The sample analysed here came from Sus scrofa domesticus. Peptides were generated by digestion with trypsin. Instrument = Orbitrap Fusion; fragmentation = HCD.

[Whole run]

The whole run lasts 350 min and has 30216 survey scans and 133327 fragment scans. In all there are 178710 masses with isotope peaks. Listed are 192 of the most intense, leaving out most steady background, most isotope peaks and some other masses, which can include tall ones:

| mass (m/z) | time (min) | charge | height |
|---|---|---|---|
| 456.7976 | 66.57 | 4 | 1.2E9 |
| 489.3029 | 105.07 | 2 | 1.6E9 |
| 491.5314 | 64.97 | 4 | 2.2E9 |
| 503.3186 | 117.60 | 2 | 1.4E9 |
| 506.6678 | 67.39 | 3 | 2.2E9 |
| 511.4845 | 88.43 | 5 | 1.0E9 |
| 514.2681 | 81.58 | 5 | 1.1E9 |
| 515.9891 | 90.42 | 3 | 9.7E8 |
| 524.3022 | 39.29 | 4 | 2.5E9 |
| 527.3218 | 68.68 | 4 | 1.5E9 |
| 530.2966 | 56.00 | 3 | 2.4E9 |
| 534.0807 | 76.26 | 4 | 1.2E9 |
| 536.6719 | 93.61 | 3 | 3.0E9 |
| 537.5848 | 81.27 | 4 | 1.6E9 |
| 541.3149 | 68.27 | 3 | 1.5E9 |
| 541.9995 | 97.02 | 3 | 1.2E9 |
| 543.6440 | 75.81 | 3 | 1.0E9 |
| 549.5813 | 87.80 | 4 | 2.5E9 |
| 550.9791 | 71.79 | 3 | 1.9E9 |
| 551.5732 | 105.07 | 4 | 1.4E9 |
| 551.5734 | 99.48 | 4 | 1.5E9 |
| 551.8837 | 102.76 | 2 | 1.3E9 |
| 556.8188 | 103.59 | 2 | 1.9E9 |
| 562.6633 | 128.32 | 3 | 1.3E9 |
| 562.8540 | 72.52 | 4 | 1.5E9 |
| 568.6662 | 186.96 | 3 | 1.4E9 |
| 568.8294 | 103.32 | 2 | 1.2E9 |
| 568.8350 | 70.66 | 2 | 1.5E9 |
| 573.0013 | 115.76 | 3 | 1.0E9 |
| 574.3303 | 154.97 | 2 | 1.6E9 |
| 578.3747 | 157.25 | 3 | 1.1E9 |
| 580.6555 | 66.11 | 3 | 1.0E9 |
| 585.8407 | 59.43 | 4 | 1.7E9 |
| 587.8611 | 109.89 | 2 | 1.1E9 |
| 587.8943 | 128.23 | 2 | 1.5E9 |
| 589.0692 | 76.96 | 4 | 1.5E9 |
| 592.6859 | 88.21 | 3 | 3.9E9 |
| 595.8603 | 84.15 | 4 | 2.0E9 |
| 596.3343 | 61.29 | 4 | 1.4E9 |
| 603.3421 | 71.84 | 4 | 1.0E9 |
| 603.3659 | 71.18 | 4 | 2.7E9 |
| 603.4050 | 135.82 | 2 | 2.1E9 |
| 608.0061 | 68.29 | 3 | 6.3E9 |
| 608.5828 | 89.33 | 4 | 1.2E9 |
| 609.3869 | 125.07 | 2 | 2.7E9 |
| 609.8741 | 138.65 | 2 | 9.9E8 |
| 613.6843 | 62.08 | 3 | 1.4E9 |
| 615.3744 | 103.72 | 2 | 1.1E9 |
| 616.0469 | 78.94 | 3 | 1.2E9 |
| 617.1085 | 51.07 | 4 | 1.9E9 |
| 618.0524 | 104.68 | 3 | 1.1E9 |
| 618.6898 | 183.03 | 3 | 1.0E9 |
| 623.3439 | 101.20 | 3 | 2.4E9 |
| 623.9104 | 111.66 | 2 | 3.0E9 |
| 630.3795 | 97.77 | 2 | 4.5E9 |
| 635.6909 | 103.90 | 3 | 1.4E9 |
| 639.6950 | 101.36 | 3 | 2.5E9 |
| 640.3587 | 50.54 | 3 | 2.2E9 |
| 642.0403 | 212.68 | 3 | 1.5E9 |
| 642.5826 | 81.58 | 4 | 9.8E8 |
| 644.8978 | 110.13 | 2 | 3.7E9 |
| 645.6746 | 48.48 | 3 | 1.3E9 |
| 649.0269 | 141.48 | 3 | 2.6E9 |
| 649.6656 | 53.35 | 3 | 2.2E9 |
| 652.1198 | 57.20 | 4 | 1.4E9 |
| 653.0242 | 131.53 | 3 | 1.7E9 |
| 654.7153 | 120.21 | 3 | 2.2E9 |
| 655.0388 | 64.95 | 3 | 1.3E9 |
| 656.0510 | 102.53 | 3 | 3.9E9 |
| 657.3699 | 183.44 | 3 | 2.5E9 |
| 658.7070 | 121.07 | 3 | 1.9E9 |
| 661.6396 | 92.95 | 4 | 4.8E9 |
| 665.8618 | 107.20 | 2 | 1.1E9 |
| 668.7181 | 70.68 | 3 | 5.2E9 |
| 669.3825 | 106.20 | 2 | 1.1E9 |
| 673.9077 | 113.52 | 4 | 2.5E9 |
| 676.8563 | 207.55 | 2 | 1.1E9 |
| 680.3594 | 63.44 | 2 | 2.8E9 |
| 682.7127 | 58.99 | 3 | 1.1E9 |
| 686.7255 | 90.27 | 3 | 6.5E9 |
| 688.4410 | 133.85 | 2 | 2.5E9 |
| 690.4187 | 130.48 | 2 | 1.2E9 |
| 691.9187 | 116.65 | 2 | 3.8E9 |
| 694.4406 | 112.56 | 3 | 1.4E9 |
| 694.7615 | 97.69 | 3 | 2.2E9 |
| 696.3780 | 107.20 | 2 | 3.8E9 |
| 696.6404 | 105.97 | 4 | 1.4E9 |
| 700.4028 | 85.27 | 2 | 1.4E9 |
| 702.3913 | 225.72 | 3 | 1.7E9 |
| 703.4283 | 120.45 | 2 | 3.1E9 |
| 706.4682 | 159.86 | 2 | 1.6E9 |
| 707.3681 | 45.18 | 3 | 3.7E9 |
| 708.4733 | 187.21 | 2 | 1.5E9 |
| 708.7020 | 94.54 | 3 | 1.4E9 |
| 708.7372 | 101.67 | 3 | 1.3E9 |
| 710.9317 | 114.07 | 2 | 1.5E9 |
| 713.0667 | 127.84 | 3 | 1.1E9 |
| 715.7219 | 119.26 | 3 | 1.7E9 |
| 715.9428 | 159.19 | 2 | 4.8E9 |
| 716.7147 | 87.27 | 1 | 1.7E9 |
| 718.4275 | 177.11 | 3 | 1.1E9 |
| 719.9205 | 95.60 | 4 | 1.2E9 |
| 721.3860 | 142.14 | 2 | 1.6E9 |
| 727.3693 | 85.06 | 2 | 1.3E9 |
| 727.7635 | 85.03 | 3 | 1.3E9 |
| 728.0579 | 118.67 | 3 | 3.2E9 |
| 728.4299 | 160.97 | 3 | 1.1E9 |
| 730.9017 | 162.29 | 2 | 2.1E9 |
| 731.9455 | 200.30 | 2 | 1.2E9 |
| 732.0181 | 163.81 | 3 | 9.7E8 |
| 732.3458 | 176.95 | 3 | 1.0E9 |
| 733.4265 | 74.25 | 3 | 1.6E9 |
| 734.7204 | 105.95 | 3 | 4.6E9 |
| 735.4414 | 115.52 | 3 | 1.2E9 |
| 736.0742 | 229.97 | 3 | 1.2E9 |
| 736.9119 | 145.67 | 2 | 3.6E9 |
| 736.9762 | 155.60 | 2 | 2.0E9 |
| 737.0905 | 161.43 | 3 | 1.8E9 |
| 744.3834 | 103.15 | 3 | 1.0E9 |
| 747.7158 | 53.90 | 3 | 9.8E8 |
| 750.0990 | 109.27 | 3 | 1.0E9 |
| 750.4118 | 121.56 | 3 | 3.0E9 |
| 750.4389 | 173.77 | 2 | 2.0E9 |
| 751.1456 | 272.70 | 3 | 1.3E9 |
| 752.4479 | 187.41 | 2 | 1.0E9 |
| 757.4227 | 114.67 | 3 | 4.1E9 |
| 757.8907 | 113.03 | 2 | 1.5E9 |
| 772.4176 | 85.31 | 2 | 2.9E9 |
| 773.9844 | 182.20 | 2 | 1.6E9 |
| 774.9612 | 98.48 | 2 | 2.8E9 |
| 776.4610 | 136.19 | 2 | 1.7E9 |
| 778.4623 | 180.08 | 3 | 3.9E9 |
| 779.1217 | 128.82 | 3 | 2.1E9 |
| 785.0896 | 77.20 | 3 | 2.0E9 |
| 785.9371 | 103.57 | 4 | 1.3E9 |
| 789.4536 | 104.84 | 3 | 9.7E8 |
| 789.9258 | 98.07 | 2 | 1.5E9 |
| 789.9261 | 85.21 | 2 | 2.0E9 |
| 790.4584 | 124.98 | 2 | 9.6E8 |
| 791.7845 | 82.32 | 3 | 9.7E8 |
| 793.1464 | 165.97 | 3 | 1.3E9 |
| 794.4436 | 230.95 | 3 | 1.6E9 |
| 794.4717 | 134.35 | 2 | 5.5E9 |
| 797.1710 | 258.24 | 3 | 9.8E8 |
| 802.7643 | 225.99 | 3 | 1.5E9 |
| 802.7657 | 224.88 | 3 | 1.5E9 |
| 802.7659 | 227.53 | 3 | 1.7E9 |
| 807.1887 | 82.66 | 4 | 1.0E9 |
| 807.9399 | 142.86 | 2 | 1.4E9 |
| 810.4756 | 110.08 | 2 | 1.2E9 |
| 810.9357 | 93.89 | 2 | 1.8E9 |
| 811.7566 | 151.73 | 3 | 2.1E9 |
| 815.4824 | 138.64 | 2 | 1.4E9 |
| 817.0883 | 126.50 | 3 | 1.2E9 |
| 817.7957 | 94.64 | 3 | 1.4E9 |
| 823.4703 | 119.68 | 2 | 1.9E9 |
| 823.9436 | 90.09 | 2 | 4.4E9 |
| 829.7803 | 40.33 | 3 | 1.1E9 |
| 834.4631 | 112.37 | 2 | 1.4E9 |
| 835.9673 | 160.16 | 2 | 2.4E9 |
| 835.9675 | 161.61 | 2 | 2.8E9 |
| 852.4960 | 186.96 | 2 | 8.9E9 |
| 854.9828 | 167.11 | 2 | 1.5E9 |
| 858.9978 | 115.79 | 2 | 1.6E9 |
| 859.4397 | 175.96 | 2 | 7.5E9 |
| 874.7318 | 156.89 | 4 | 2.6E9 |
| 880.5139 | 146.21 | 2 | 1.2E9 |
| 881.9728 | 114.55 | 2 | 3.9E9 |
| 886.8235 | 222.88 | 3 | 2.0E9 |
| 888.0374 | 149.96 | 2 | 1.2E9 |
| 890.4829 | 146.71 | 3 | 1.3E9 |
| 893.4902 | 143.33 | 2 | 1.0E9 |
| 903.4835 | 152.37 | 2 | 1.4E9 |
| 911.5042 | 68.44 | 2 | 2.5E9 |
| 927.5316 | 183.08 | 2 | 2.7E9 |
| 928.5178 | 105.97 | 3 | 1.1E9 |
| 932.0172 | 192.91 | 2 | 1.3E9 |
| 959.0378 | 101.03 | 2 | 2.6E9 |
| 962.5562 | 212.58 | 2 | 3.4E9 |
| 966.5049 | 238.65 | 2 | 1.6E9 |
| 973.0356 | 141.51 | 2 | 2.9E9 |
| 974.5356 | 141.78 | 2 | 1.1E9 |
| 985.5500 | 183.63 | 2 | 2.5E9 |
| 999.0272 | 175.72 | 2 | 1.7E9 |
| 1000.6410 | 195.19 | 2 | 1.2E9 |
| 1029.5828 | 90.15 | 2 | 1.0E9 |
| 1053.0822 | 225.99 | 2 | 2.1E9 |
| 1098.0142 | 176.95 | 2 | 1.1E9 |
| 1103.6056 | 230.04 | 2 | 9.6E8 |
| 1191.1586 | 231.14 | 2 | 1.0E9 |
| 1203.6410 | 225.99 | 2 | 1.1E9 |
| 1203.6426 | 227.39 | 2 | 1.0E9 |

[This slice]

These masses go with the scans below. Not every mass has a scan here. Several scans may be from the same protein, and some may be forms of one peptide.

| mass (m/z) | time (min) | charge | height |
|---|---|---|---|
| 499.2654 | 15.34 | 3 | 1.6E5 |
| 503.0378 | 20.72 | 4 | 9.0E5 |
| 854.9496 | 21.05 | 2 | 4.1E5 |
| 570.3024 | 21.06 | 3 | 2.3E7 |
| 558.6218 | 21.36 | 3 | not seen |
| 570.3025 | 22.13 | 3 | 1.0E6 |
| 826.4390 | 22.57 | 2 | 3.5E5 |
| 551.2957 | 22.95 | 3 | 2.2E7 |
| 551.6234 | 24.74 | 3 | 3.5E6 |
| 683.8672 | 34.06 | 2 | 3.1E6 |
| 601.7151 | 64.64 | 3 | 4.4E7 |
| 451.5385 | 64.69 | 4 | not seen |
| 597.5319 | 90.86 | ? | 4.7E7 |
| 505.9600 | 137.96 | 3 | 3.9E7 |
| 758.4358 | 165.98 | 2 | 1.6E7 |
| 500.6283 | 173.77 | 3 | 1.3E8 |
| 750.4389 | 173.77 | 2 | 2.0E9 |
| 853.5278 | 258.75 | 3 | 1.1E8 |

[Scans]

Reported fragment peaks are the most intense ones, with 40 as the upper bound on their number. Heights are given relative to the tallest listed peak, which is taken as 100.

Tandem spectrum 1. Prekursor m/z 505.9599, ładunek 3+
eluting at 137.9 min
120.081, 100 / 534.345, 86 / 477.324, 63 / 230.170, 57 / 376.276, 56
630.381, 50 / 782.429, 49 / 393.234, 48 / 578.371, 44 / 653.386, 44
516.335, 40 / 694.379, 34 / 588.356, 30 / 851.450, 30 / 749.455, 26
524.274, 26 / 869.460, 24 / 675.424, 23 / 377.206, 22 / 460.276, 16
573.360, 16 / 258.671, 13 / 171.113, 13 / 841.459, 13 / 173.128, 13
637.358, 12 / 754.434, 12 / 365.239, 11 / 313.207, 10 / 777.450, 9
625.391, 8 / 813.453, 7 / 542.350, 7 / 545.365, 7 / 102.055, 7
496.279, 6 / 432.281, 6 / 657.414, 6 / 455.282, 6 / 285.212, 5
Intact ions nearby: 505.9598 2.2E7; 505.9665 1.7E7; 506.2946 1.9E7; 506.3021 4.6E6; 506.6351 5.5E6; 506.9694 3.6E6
Identified fragments: [(376.276, "y1 +K[TMT6plex]"), (477.324, "y2 +T"), (578.371, "y3 +T"), (675.424, "y4 +P"), (377.206, "b1 +[TMT6plex]-M[Oxidation]"), (524.274, "b2 +F"), (637.358, "b3 +L"), (694.379, "b4 +G"), (657.414, "y4-H2O"), (460.276, "b2-CH4SO"), (573.360, "b3-CH4SO"), (630.381, "b4-CH4SO"), (777.450, "b5-CH4SO"), (496.279, "a2"), (120.081, "immonium F"), (230.170, "tag ion")]
Best candidate: [TMT6plex]-M[Oxidation]FLGFPTTK[TMT6plex] (prob. 0.99)
Looks chimeric with: [TMT6plex]-YIFESIGTK[TMT6plex], 3+, precursor 505.97. Ions: y3 534.345, b3 653.386, b4 782.429, b5 869.460

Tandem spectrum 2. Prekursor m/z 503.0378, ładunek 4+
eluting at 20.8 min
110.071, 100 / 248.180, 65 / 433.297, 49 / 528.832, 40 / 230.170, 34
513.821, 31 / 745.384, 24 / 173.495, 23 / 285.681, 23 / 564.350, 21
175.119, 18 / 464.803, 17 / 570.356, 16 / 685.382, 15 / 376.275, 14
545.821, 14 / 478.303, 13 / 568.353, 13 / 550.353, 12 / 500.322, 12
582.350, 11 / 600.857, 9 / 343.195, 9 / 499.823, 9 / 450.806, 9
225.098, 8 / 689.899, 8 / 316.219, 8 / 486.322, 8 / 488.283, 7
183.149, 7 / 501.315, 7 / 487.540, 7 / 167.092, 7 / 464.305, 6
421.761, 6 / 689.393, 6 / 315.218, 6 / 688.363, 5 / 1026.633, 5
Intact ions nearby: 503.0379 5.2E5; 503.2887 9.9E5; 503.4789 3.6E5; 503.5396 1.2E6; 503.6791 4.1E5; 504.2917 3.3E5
Identified fragments: [(175.119, "y1 +R"), (488.283, "y4 +ALE"), (688.363, "y6 +AE"), (745.384, "y7 +G"), (464.803, "b5^2"), (500.322, "b6^2 +A"), (528.832, "b7^2 +G"), (564.350, "b8^2 +A"), (110.071, "immonium H"), (230.170, "tag ion")]
Best candidate: [TMT6plex]-K[TMT6plex]VGGQAGAHGAEALER (prob. 0.99)

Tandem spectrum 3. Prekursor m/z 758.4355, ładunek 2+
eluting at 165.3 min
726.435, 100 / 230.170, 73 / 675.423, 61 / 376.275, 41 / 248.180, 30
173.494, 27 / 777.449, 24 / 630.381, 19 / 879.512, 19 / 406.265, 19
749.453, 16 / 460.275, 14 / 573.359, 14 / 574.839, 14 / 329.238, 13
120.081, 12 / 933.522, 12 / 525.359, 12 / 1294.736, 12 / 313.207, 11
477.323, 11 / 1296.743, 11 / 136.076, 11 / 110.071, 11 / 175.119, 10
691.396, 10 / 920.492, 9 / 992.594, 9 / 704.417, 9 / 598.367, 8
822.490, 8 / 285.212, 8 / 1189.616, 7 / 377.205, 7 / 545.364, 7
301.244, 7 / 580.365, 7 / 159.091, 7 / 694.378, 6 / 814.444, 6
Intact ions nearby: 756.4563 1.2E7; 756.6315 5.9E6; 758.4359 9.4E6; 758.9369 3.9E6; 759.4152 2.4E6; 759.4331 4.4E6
The same neutral mass as scan 1, at another charge, but 27 min later. Shared peaks include scan 1's b1, b4, y1, y2 and y4.
Identified fragments: [(376.275, "y1 +K[TMT6plex]"), (477.323, "y2 +T"), (675.423, "y4 +PT"), (822.490, "y5 +F"), (879.512, "y6 +G"), (992.594, "y7 +L"), (377.205, "b1 +[TMT6plex]-M[Oxidation]"), (694.378, "b4 +FLG"), (460.275, "b2-CH4SO"), (573.359, "b3-CH4SO"), (630.381, "b4-CH4SO"), (777.449, "b5-CH4SO"), (920.492, "b6-H2O"), (726.435, "prec-CH4SO^2"), (120.081, "immonium F"), (230.170, "tag ion")]
Best candidate: [TMT6plex]-M[Oxidation]FLGFPTTK[TMT6plex] (prob. 0.99)
Looks chimeric with: [TMT6plex]-VLFDTDLVNPR, 2+, precursor 759.43. Ions: y1 175.119, y5 598.367, b4 704.417, y7 814.444, y10 1189.616

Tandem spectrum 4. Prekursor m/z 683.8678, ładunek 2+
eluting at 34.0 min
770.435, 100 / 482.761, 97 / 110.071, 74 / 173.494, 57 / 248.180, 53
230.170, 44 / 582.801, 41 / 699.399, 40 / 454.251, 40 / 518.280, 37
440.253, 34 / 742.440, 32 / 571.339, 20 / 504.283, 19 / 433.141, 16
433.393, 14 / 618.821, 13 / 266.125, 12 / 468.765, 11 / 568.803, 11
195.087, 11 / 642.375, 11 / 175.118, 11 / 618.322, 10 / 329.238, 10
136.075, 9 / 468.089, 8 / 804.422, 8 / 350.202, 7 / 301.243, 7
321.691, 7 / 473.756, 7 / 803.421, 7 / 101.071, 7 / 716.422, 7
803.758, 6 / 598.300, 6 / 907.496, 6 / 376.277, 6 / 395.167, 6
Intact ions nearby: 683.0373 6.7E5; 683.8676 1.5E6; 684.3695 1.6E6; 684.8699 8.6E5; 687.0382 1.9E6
Identified fragments: [(329.238, "b1 +[TMT6plex]-V"), (571.339, "b4 +GGQ"), (642.375, "b5 +A"), (699.399, "b6 +G"), (770.435, "b7 +A"), (907.496, "b8 +H"), (454.251, "b8^2"), (482.761, "b9^2 +G"), (518.280, "b10^2 +A"), (582.801, "b11^2 +E"), (618.322, "b12^2 +A"), (473.756, "b9-H2O^2"), (301.243, "a1"), (742.440, "a7"), (195.087, "int. HG"), (266.125, "int. GAH"), (395.167, "int. HGAE"), (101.071, "immonium Q"), (110.071, "immonium H"), (230.170, "tag ion"), (618.821, "b12^2 13C")]
Best candidate: [TMT6plex]-VGGQAGAHGAEAL (prob. 0.99)

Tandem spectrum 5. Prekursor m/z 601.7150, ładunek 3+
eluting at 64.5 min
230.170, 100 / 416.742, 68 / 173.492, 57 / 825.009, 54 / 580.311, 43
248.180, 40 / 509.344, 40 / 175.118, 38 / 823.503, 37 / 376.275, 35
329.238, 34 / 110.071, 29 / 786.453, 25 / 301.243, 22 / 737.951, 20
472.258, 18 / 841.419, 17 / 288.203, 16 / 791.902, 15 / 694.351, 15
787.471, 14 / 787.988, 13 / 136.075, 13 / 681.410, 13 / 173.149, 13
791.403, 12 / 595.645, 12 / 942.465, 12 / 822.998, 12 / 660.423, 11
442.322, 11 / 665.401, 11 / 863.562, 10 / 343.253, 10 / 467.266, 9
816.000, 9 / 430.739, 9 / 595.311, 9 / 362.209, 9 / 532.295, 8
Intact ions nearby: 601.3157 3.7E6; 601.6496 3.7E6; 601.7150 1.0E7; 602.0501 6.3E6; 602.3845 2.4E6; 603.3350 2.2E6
Identified fragments: [(376.275, "y1 +K[TMT6plex]"), (660.423, "y4 +ANV"), (509.344, "y5^2 +K[TMT6plex]"), (681.410, "y9^2"), (737.951, "y10^2 +L"), (329.238, "b1 +[TMT6plex]-V"), (442.322, "b2 +L"), (786.453, "b6"), (301.243, "a1"), (230.170, "tag ion")]
Best candidate: [TMT6plex]-VLSAADK[TMT6plex]ANVK[TMT6plex] (prob. 0.99)

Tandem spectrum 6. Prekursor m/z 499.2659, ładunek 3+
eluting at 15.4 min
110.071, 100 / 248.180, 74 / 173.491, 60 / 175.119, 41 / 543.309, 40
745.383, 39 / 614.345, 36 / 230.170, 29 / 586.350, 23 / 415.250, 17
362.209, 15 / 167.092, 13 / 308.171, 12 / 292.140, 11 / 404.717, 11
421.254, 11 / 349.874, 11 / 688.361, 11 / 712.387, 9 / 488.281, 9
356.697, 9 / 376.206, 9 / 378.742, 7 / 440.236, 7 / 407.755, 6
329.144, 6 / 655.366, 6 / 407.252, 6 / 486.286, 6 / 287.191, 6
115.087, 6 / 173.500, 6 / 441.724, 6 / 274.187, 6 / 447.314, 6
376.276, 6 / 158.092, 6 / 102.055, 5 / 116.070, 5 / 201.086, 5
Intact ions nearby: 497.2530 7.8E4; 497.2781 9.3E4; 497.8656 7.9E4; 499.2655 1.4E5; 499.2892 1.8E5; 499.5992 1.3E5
Compared with scan 2, the neutral mass is about 513.35 Da lighter. Shared peaks include that scan's y1, y4, y6 and y7.
Identified fragments: [(175.119, "y1 +R"), (488.281, "y4 +ALE"), (688.361, "y6 +AE"), (745.383, "y7 +G"), (441.724, "y8^2 +H"), (287.191, "b1 +[TMT6plex]-G"), (415.250, "b2 +Q"), (486.286, "b3 +A"), (543.309, "b4 +G"), (614.345, "b5 +A"), (376.206, "b6^2 +H"), (404.717, "b7^2 +G"), (440.236, "b8^2 +A"), (158.092, "y1-NH3"), (586.350, "a5"), (201.086, "int. AE"), (329.144, "int. GAEA"), (102.055, "immonium E"), (110.071, "immonium H"), (230.170, "tag ion")]
Best candidate: [TMT6plex]-GQAGAHGAEALER (prob. 0.99)

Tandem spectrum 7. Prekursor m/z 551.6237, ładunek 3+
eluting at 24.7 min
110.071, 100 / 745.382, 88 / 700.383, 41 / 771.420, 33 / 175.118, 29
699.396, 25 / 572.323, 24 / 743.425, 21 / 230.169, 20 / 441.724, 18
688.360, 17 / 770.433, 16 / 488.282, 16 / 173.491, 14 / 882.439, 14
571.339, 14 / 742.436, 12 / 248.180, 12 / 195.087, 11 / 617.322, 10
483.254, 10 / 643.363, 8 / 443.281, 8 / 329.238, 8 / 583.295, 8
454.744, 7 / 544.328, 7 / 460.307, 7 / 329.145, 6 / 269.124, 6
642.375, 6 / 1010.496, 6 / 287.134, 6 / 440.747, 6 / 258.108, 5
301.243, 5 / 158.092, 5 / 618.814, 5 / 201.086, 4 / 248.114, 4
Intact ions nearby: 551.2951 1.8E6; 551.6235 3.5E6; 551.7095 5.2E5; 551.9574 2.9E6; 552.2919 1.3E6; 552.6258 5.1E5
Relative to scan 6, this peptide measures about 157.07 Da heavier. Recurring here: that scan's y1, y4, y6, y7 and y8^2. Shifted by that mass, divided by the ion's charge: that scan's b2 to 572.323 (b4 here), b3 to 643.363 (b5 here), b4 to 700.383 (b6 here), b5 to 771.420 (b7 here), b6^2 to 454.744 (b8^2 here).
Identified fragments: [(175.118, "y1 +R"), (488.282, "y4 +ALE"), (617.322, "y5 +E"), (688.360, "y6 +A"), (745.382, "y7 +G"), (882.439, "y8 +H"), (441.724, "y8^2"), (1010.496, "y10 +GA"), (329.238, "b1 +[TMT6plex]-V"), (443.281, "b3 +GG"), (572.323, "b4 +Q[Deamidated]"), (643.363, "b5 +A"), (700.383, "b6 +G"), (771.420, "b7 +A"), (454.744, "b8^2 +H"), (483.254, "b9^2 +G"), (583.295, "b11^2 +AE"), (618.814, "b12^2 +A"), (158.092, "y1-NH3"), (287.134, "y2-NH3"), (301.243, "a1"), (544.328, "a4"), (743.425, "a7"), (195.087, "int. HG"), (201.086, "int. Q[Deamidated]A"), (258.108, "int. GQ[Deamidated]A"), (329.145, "int. Q[Deamidated]AGA"), (110.071, "immonium H"), (230.169, "tag ion")]
Best candidate: [TMT6plex]-VGGQ[Deamidated]AGAHGAEALER (prob. 0.95)

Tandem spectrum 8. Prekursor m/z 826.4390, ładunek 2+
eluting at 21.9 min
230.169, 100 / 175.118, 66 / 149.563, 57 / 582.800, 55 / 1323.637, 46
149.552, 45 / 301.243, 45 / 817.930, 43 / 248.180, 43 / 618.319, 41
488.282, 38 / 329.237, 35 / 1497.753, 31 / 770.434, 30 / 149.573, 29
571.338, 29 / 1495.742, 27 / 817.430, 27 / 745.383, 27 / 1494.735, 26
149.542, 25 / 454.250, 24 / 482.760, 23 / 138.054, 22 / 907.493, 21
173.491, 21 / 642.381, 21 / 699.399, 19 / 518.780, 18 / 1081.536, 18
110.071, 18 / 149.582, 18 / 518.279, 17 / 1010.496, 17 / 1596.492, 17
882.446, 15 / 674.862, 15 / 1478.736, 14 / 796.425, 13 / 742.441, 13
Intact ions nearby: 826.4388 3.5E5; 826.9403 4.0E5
Against scan 7, this peptide measures about 0.99 Da lighter. Recurring here: scan 7's b1, y1, y4, y7, y8 and y10. Shifted by that mass, divided by the ion's charge: that scan's b4 to 571.338, b5 to 642.381, b6 to 699.399, b7 to 770.434, b8^2 to 454.250.
Identified fragments: [(175.118, "y1 +R"), (488.282, "y4 +ALE"), (745.383, "y7 +GAE"), (882.446, "y8 +H"), (1010.496, "y10 +GA"), (1081.536, "y11 +A"), (1323.637, "y14 +GGQ"), (329.237, "b1 +[TMT6plex]-V"), (571.338, "b4 +GGQ"), (642.381, "b5 +A"), (699.399, "b6 +G"), (770.434, "b7 +A"), (907.493, "b8 +H"), (454.250, "b8^2"), (482.760, "b9^2 +G"), (518.279, "b10^2 +A"), (582.800, "b11^2 +E"), (618.319, "b12^2 +A"), (674.862, "b13^2 +L"), (301.243, "a1"), (742.441, "a7"), (817.430, "prec-H2O^2"), (817.930, "prec-NH3^2"), (110.071, "immonium H"), (230.169, "tag ion"), (518.780, "b10^2 13C")]
Best candidate: [TMT6plex]-VGGQAGAHGAEALER (prob. 0.99)

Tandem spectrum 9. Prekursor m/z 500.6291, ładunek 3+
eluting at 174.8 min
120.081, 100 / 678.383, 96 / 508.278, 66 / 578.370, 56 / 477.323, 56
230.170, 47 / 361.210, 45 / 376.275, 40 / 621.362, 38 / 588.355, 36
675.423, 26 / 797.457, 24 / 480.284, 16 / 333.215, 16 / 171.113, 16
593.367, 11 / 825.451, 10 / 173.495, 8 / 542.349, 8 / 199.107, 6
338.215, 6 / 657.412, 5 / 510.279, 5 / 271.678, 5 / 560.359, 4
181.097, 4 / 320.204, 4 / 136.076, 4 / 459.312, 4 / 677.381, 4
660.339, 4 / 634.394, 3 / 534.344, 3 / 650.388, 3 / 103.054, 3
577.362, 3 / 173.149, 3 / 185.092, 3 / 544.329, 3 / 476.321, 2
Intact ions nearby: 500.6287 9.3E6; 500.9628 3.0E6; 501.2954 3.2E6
Relative to scan 3, this peptide measures about 15.99 Da lighter. Shared peaks include scan 3's y1, y2 and y4. Shifted by that mass: that scan's b1 to 361.210, b4 to 678.383.
Identified fragments: [(376.275, "y1 +K[TMT6plex]"), (477.323, "y2 +T"), (578.370, "y3 +T"), (675.423, "y4 +P"), (338.215, "y4^2"), (361.210, "b1 +[TMT6plex]-M"), (508.278, "b2 +F"), (621.362, "b3 +L"), (678.383, "b4 +G"), (825.451, "b5 +F"), (459.312, "y2-H2O"), (560.359, "y3-H2O"), (657.412, "y4-H2O"), (333.215, "a1"), (480.284, "a2"), (593.367, "a3"), (650.388, "a4"), (797.457, "a5"), (171.113, "int. LG"), (181.097, "int. PT-H2O"), (199.107, "int. PT"), (120.081, "immonium F"), (230.170, "tag ion")]
Best candidate: [TMT6plex]-MFLGFPTTK[TMT6plex] (prob. 0.99)

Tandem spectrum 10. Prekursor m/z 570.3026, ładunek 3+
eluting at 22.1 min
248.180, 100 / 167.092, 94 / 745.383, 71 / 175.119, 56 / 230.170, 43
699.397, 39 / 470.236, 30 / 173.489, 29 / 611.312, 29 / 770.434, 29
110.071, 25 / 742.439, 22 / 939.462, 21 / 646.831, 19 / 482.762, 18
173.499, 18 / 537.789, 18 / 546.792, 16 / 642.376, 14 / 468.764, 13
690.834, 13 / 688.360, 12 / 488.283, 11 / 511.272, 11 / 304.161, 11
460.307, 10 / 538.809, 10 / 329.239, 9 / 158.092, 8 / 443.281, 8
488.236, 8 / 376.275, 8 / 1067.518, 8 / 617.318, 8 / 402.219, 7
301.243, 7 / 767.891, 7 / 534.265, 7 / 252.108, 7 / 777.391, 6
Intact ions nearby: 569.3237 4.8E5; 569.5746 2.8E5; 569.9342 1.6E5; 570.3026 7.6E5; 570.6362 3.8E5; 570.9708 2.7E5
Compared with scan 8, the neutral mass is about 57.02 Da heavier. Shared peaks include scan 8's b1, b5, b6, b7, y1, y4 and y7. Shifted by that mass, divided by the ion's charge: that scan's b8^2 to 482.762, b9^2 to 511.272, b10^2 to 546.792, b11^2 to 611.312, b12^2 to 646.831.
Identified fragments: [(175.119, "y1 +R"), (304.161, "y2 +E"), (488.283, "y4 +AL"), (688.360, "y6 +AE"), (745.383, "y7 +G"), (939.462, "y8 +H[Carbamidomethyl]"), (470.236, "y8^2"), (1067.518, "y10 +GA"), (534.265, "y10^2"), (690.834, "y14^2"), (329.239, "b1 +[TMT6plex]-V"), (443.281, "b3 +GG"), (642.376, "b5 +QA"), (699.397, "b6 +G"), (770.434, "b7 +A"), (482.762, "b8^2 +H[Carbamidomethyl]"), (511.272, "b9^2 +G"), (546.792, "b10^2 +A"), (611.312, "b11^2 +E"), (646.831, "b12^2 +A"), (767.891, "b14^2 +LE"), (158.092, "y1-NH3"), (537.789, "b10-H2O^2"), (301.243, "a1"), (742.439, "a7"), (252.108, "int. H[Carbamidomethyl]G"), (110.071, "immonium H"), (230.170, "tag ion")]
Best candidate: [TMT6plex]-VGGQAGAH[Carbamidomethyl]GAEALER (prob. 0.90)

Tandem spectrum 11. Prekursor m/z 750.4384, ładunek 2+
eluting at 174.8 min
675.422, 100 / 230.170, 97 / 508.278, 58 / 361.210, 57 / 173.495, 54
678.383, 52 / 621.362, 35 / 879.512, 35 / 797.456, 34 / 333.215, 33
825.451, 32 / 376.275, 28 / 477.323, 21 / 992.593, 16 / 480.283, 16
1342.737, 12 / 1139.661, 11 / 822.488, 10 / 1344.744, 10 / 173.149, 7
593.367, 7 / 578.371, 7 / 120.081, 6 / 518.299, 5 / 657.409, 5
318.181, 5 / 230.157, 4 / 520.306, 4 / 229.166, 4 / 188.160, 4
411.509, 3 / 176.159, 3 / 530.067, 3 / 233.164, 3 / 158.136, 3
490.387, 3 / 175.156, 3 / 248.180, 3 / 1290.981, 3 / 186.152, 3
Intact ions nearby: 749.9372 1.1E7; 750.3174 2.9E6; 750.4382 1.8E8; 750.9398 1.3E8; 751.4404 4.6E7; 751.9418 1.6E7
Same neutral mass as scan 9, at another charge and at about the same time. Shared peaks include scan 9's b2, b3, b4, b5, y1, y2, y3 and y4.
Identified fragments: [(376.275, "y1 +K[TMT6plex]"), (477.323, "y2 +T"), (578.371, "y3 +T"), (675.422, "y4 +P"), (822.488, "y5 +F"), (879.512, "y6 +G"), (992.593, "y7 +L"), (1139.661, "y8 +F"), (361.210, "b1 +[TMT6plex]-M"), (508.278, "b2 +F"), (621.362, "b3 +L"), (678.383, "b4 +G"), (825.451, "b5 +F"), (657.409, "y4-H2O"), (333.215, "a1"), (480.283, "a2"), (593.367, "a3"), (797.456, "a5"), (318.181, "int. FLG"), (120.081, "immonium F"), (230.170, "tag ion")]
Best candidate: [TMT6plex]-MFLGFPTTK[TMT6plex] (prob. 0.99)

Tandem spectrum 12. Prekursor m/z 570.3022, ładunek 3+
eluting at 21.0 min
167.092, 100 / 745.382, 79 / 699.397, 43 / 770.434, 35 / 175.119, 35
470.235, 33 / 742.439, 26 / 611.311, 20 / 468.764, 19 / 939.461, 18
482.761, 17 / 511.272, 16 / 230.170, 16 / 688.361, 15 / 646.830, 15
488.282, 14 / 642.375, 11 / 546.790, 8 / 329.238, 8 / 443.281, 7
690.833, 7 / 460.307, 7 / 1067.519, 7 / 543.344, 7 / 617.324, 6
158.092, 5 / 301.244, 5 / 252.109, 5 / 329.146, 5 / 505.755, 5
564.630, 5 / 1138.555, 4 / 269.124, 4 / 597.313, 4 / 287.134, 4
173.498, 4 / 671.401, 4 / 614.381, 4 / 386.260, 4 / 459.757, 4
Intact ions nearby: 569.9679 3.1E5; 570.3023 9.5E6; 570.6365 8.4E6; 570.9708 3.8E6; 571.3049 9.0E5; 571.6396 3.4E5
The same precursor as scan 10. The peaks in common include scan 10's y1, y4, y6, y7, y8, y8^2, y10 and y14^2.
Identified fragments: [(175.119, "y1 +R"), (488.282, "y4 +ALE"), (617.324, "y5 +E"), (688.361, "y6 +A"), (745.382, "y7 +G"), (939.461, "y8 +H[Carbamidomethyl]"), (470.235, "y8^2"), (505.755, "y9^2 +A"), (1067.519, "y10 +G"), (1138.555, "y11 +A"), (690.833, "y14^2 +GGQ"), (329.238, "b1 +[TMT6plex]-V"), (386.260, "b2 +G"), (443.281, "b3 +G"), (642.375, "b5 +QA"), (699.397, "b6 +G"), (770.434, "b7 +A"), (482.761, "b8^2 +H[Carbamidomethyl]"), (511.272, "b9^2 +G"), (546.790, "b10^2 +A"), (611.311, "b11^2 +E"), (646.830, "b12^2 +A"), (158.092, "y1-NH3"), (287.134, "y2-NH3"), (301.244, "a1"), (614.381, "a5"), (671.401, "a6"), (742.439, "a7"), (564.630, "prec-NH3^3"), (252.109, "int. H[Carbamidomethyl]G"), (329.146, "int. GAEA"), (230.170, "tag ion")]
Best candidate: [TMT6plex]-VGGQAGAH[Carbamidomethyl]GAEALER (prob. 0.90)

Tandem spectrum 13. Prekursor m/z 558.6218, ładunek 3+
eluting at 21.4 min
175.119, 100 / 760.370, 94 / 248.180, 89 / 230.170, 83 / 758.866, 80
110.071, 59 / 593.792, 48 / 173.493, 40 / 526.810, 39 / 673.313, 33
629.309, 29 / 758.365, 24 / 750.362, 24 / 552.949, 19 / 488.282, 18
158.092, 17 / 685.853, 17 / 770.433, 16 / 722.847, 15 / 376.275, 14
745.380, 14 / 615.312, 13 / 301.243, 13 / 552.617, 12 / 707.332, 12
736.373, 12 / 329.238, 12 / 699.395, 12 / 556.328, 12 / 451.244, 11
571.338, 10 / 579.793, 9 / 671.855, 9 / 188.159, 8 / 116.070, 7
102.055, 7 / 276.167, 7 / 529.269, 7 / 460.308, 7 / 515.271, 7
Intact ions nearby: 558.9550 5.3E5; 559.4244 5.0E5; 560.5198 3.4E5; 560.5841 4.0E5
Identified fragments: nothing assigned
Best candidate: no peptide assigned

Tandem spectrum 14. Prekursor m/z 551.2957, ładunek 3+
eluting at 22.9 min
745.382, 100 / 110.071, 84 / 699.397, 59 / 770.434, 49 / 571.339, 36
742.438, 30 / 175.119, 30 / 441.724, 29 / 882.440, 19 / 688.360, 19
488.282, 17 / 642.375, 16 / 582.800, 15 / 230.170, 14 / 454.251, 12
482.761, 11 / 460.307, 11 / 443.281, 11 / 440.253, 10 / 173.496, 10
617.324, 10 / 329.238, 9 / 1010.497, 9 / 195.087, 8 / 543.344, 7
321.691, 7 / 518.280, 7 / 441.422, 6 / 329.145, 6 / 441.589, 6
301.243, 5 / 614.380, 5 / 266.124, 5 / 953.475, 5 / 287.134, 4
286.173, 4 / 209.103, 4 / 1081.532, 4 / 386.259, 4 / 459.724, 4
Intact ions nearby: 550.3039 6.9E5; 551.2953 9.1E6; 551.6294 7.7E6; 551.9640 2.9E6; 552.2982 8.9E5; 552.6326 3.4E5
The same neutral mass as scan 8, at another charge. Shared peaks include scan 8's b10^2, b11^2, y1, y4, y7, y8, y10 and y11.
Identified fragments: [(175.119, "y1 +R"), (488.282, "y4 +ALE"), (617.324, "y5 +E"), (688.360, "y6 +A"), (745.382, "y7 +G"), (882.440, "y8 +H"), (441.724, "y8^2"), (953.475, "y9 +A"), (1010.497, "y10 +G"), (1081.532, "y11 +A"), (329.238, "b1 +[TMT6plex]-V"), (386.259, "b2 +G"), (443.281, "b3 +G"), (571.339, "b4 +Q"), (642.375, "b5 +A"), (699.397, "b6 +G"), (770.434, "b7 +A"), (454.251, "b8^2 +H"), (482.761, "b9^2 +G"), (518.280, "b10^2 +A"), (582.800, "b11^2 +E"), (287.134, "y2-NH3"), (301.243, "a1"), (543.344, "a4"), (614.380, "a5"), (742.438, "a7"), (195.087, "int. HG"), (209.103, "int. AH"), (266.124, "int. GAH"), (329.145, "int. GAEA"), (110.071, "immonium H"), (230.170, "tag ion")]
Best candidate: [TMT6plex]-VGGQAGAHGAEALER (prob. 0.99)

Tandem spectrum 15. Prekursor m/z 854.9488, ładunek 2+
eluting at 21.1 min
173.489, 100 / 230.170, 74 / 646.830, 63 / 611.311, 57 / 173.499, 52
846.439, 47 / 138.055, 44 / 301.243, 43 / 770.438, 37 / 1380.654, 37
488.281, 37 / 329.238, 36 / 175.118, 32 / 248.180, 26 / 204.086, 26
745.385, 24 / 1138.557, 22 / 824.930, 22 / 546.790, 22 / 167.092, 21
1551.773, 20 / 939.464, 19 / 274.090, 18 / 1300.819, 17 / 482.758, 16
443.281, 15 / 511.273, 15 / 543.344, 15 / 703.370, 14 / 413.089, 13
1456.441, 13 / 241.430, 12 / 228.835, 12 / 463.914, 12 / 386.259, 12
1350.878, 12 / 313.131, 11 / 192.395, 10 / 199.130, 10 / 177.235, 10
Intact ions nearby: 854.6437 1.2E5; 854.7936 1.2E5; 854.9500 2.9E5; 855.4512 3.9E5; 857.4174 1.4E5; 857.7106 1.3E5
Same neutral mass as scan 12, at another charge and at about the same time. The peaks in common include that scan's b10^2, b11^2, b12^2, y1, y4, y7, y8 and y11.
Identified fragments: [(175.118, "y1 +R"), (488.281, "y4 +ALE"), (745.385, "y7 +GAE"), (939.464, "y8 +H[Carbamidomethyl]"), (1138.557, "y11 +AGA"), (1380.654, "y14 +GGQ"), (329.238, "b1 +[TMT6plex]-V"), (386.259, "b2 +G"), (443.281, "b3 +G"), (770.438, "b7"), (482.758, "b8^2 +H[Carbamidomethyl]"), (511.273, "b9^2 +G"), (546.790, "b10^2 +A"), (611.311, "b11^2 +E"), (646.830, "b12^2 +A"), (703.370, "b13^2 +L"), (301.243, "a1"), (846.439, "prec-NH3^2"), (230.170, "tag ion")]
Best candidate: [TMT6plex]-VGGQAGAH[Carbamidomethyl]GAEALER (prob. 0.75)

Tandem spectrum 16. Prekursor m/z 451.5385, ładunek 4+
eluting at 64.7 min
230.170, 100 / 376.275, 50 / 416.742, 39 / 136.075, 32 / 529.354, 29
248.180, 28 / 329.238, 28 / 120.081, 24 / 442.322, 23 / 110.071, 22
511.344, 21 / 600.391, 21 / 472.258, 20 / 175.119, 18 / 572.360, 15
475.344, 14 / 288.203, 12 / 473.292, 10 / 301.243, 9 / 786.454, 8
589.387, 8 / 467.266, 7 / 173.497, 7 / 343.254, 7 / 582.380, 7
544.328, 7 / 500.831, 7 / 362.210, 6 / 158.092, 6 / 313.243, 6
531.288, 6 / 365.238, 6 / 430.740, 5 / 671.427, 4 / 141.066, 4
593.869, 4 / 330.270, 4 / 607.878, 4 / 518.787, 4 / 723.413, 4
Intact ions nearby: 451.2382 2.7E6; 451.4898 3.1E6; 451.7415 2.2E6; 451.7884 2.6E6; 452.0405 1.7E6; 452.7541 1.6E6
The same neutral mass as scan 5, in a different charge state and at about the same time. Shared peaks include that scan's b1, b2, b6 and y1.
Identified fragments: [(376.275, "y1 +K[TMT6plex]"), (475.344, "y2 +V"), (589.387, "y3 +N"), (329.238, "b1 +[TMT6plex]-V"), (442.322, "b2 +L"), (529.354, "b3 +S"), (600.391, "b4 +A"), (671.427, "b5 +A"), (786.454, "b6 +D"), (572.360, "b7^2 +K[TMT6plex]"), (607.878, "b8^2 +A"), (500.831, "y5-NH3^2"), (511.344, "b3-H2O"), (582.380, "b4-H2O"), (301.243, "a1"), (544.328, "int. ADK[TMT6plex]"), (230.170, "tag ion")]
Best candidate: [TMT6plex]-VLSAADK[TMT6plex]ANVK[TMT6plex] (prob. 0.99)

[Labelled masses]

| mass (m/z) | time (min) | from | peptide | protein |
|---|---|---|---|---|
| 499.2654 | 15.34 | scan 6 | [TMT6plex]-GQAGAHGAEALER | HBA (or a close relative) |
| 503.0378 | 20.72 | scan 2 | [TMT6plex]-K[TMT6plex]VGGQAGAHGAEALER | HBA (or a close relative) |
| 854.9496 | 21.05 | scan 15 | [TMT6plex]-VGGQAGAH[Carbamidomethyl]GAEALER (uncertain) | HBA (or a close relative), if the peptide is right |
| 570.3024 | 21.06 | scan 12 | [TMT6plex]-VGGQAGAH[Carbamidomethyl]GAEALER | HBA (or a close relative) |
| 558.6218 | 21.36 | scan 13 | unlabelled | - |
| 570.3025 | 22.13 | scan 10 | [TMT6plex]-VGGQAGAH[Carbamidomethyl]GAEALER | HBA (or a close relative) |
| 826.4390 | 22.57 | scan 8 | [TMT6plex]-VGGQAGAHGAEALER | HBA (or a close relative) |
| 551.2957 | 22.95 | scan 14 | [TMT6plex]-VGGQAGAHGAEALER | HBA (or a close relative) |
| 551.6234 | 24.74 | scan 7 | [TMT6plex]-VGGQ[Deamidated]AGAHGAEALER | HBA (or a close relative) |
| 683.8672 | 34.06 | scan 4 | [TMT6plex]-VGGQAGAHGAEAL | HBA (or a close relative) |
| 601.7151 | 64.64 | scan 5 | [TMT6plex]-VLSAADK[TMT6plex]ANVK[TMT6plex] | HBA (or a close relative) |
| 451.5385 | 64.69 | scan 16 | [TMT6plex]-VLSAADK[TMT6plex]ANVK[TMT6plex] | HBA (or a close relative) |
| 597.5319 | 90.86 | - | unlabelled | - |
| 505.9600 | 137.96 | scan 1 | [TMT6plex]-M[Oxidation]FLGFPTTK[TMT6plex] | HBA (or a close relative) |
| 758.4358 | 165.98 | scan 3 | [TMT6plex]-M[Oxidation]FLGFPTTK[TMT6plex] | HBA (or a close relative) |
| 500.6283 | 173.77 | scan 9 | [TMT6plex]-MFLGFPTTK[TMT6plex] | HBA (or a close relative) |
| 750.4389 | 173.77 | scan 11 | [TMT6plex]-MFLGFPTTK[TMT6plex] | HBA (or a close relative) |
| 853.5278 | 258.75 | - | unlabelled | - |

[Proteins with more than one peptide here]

- Scans 1, 2, 3, 4, 5, 6, 7, 8, 9, 10, 11, 12, 14 and 16: 6 peptides of Hemoglobin subunit alpha (HBA, P01965). These scans cover residues 1-11 and 16-40 of its 141 residues. Scan 15 may belong here too.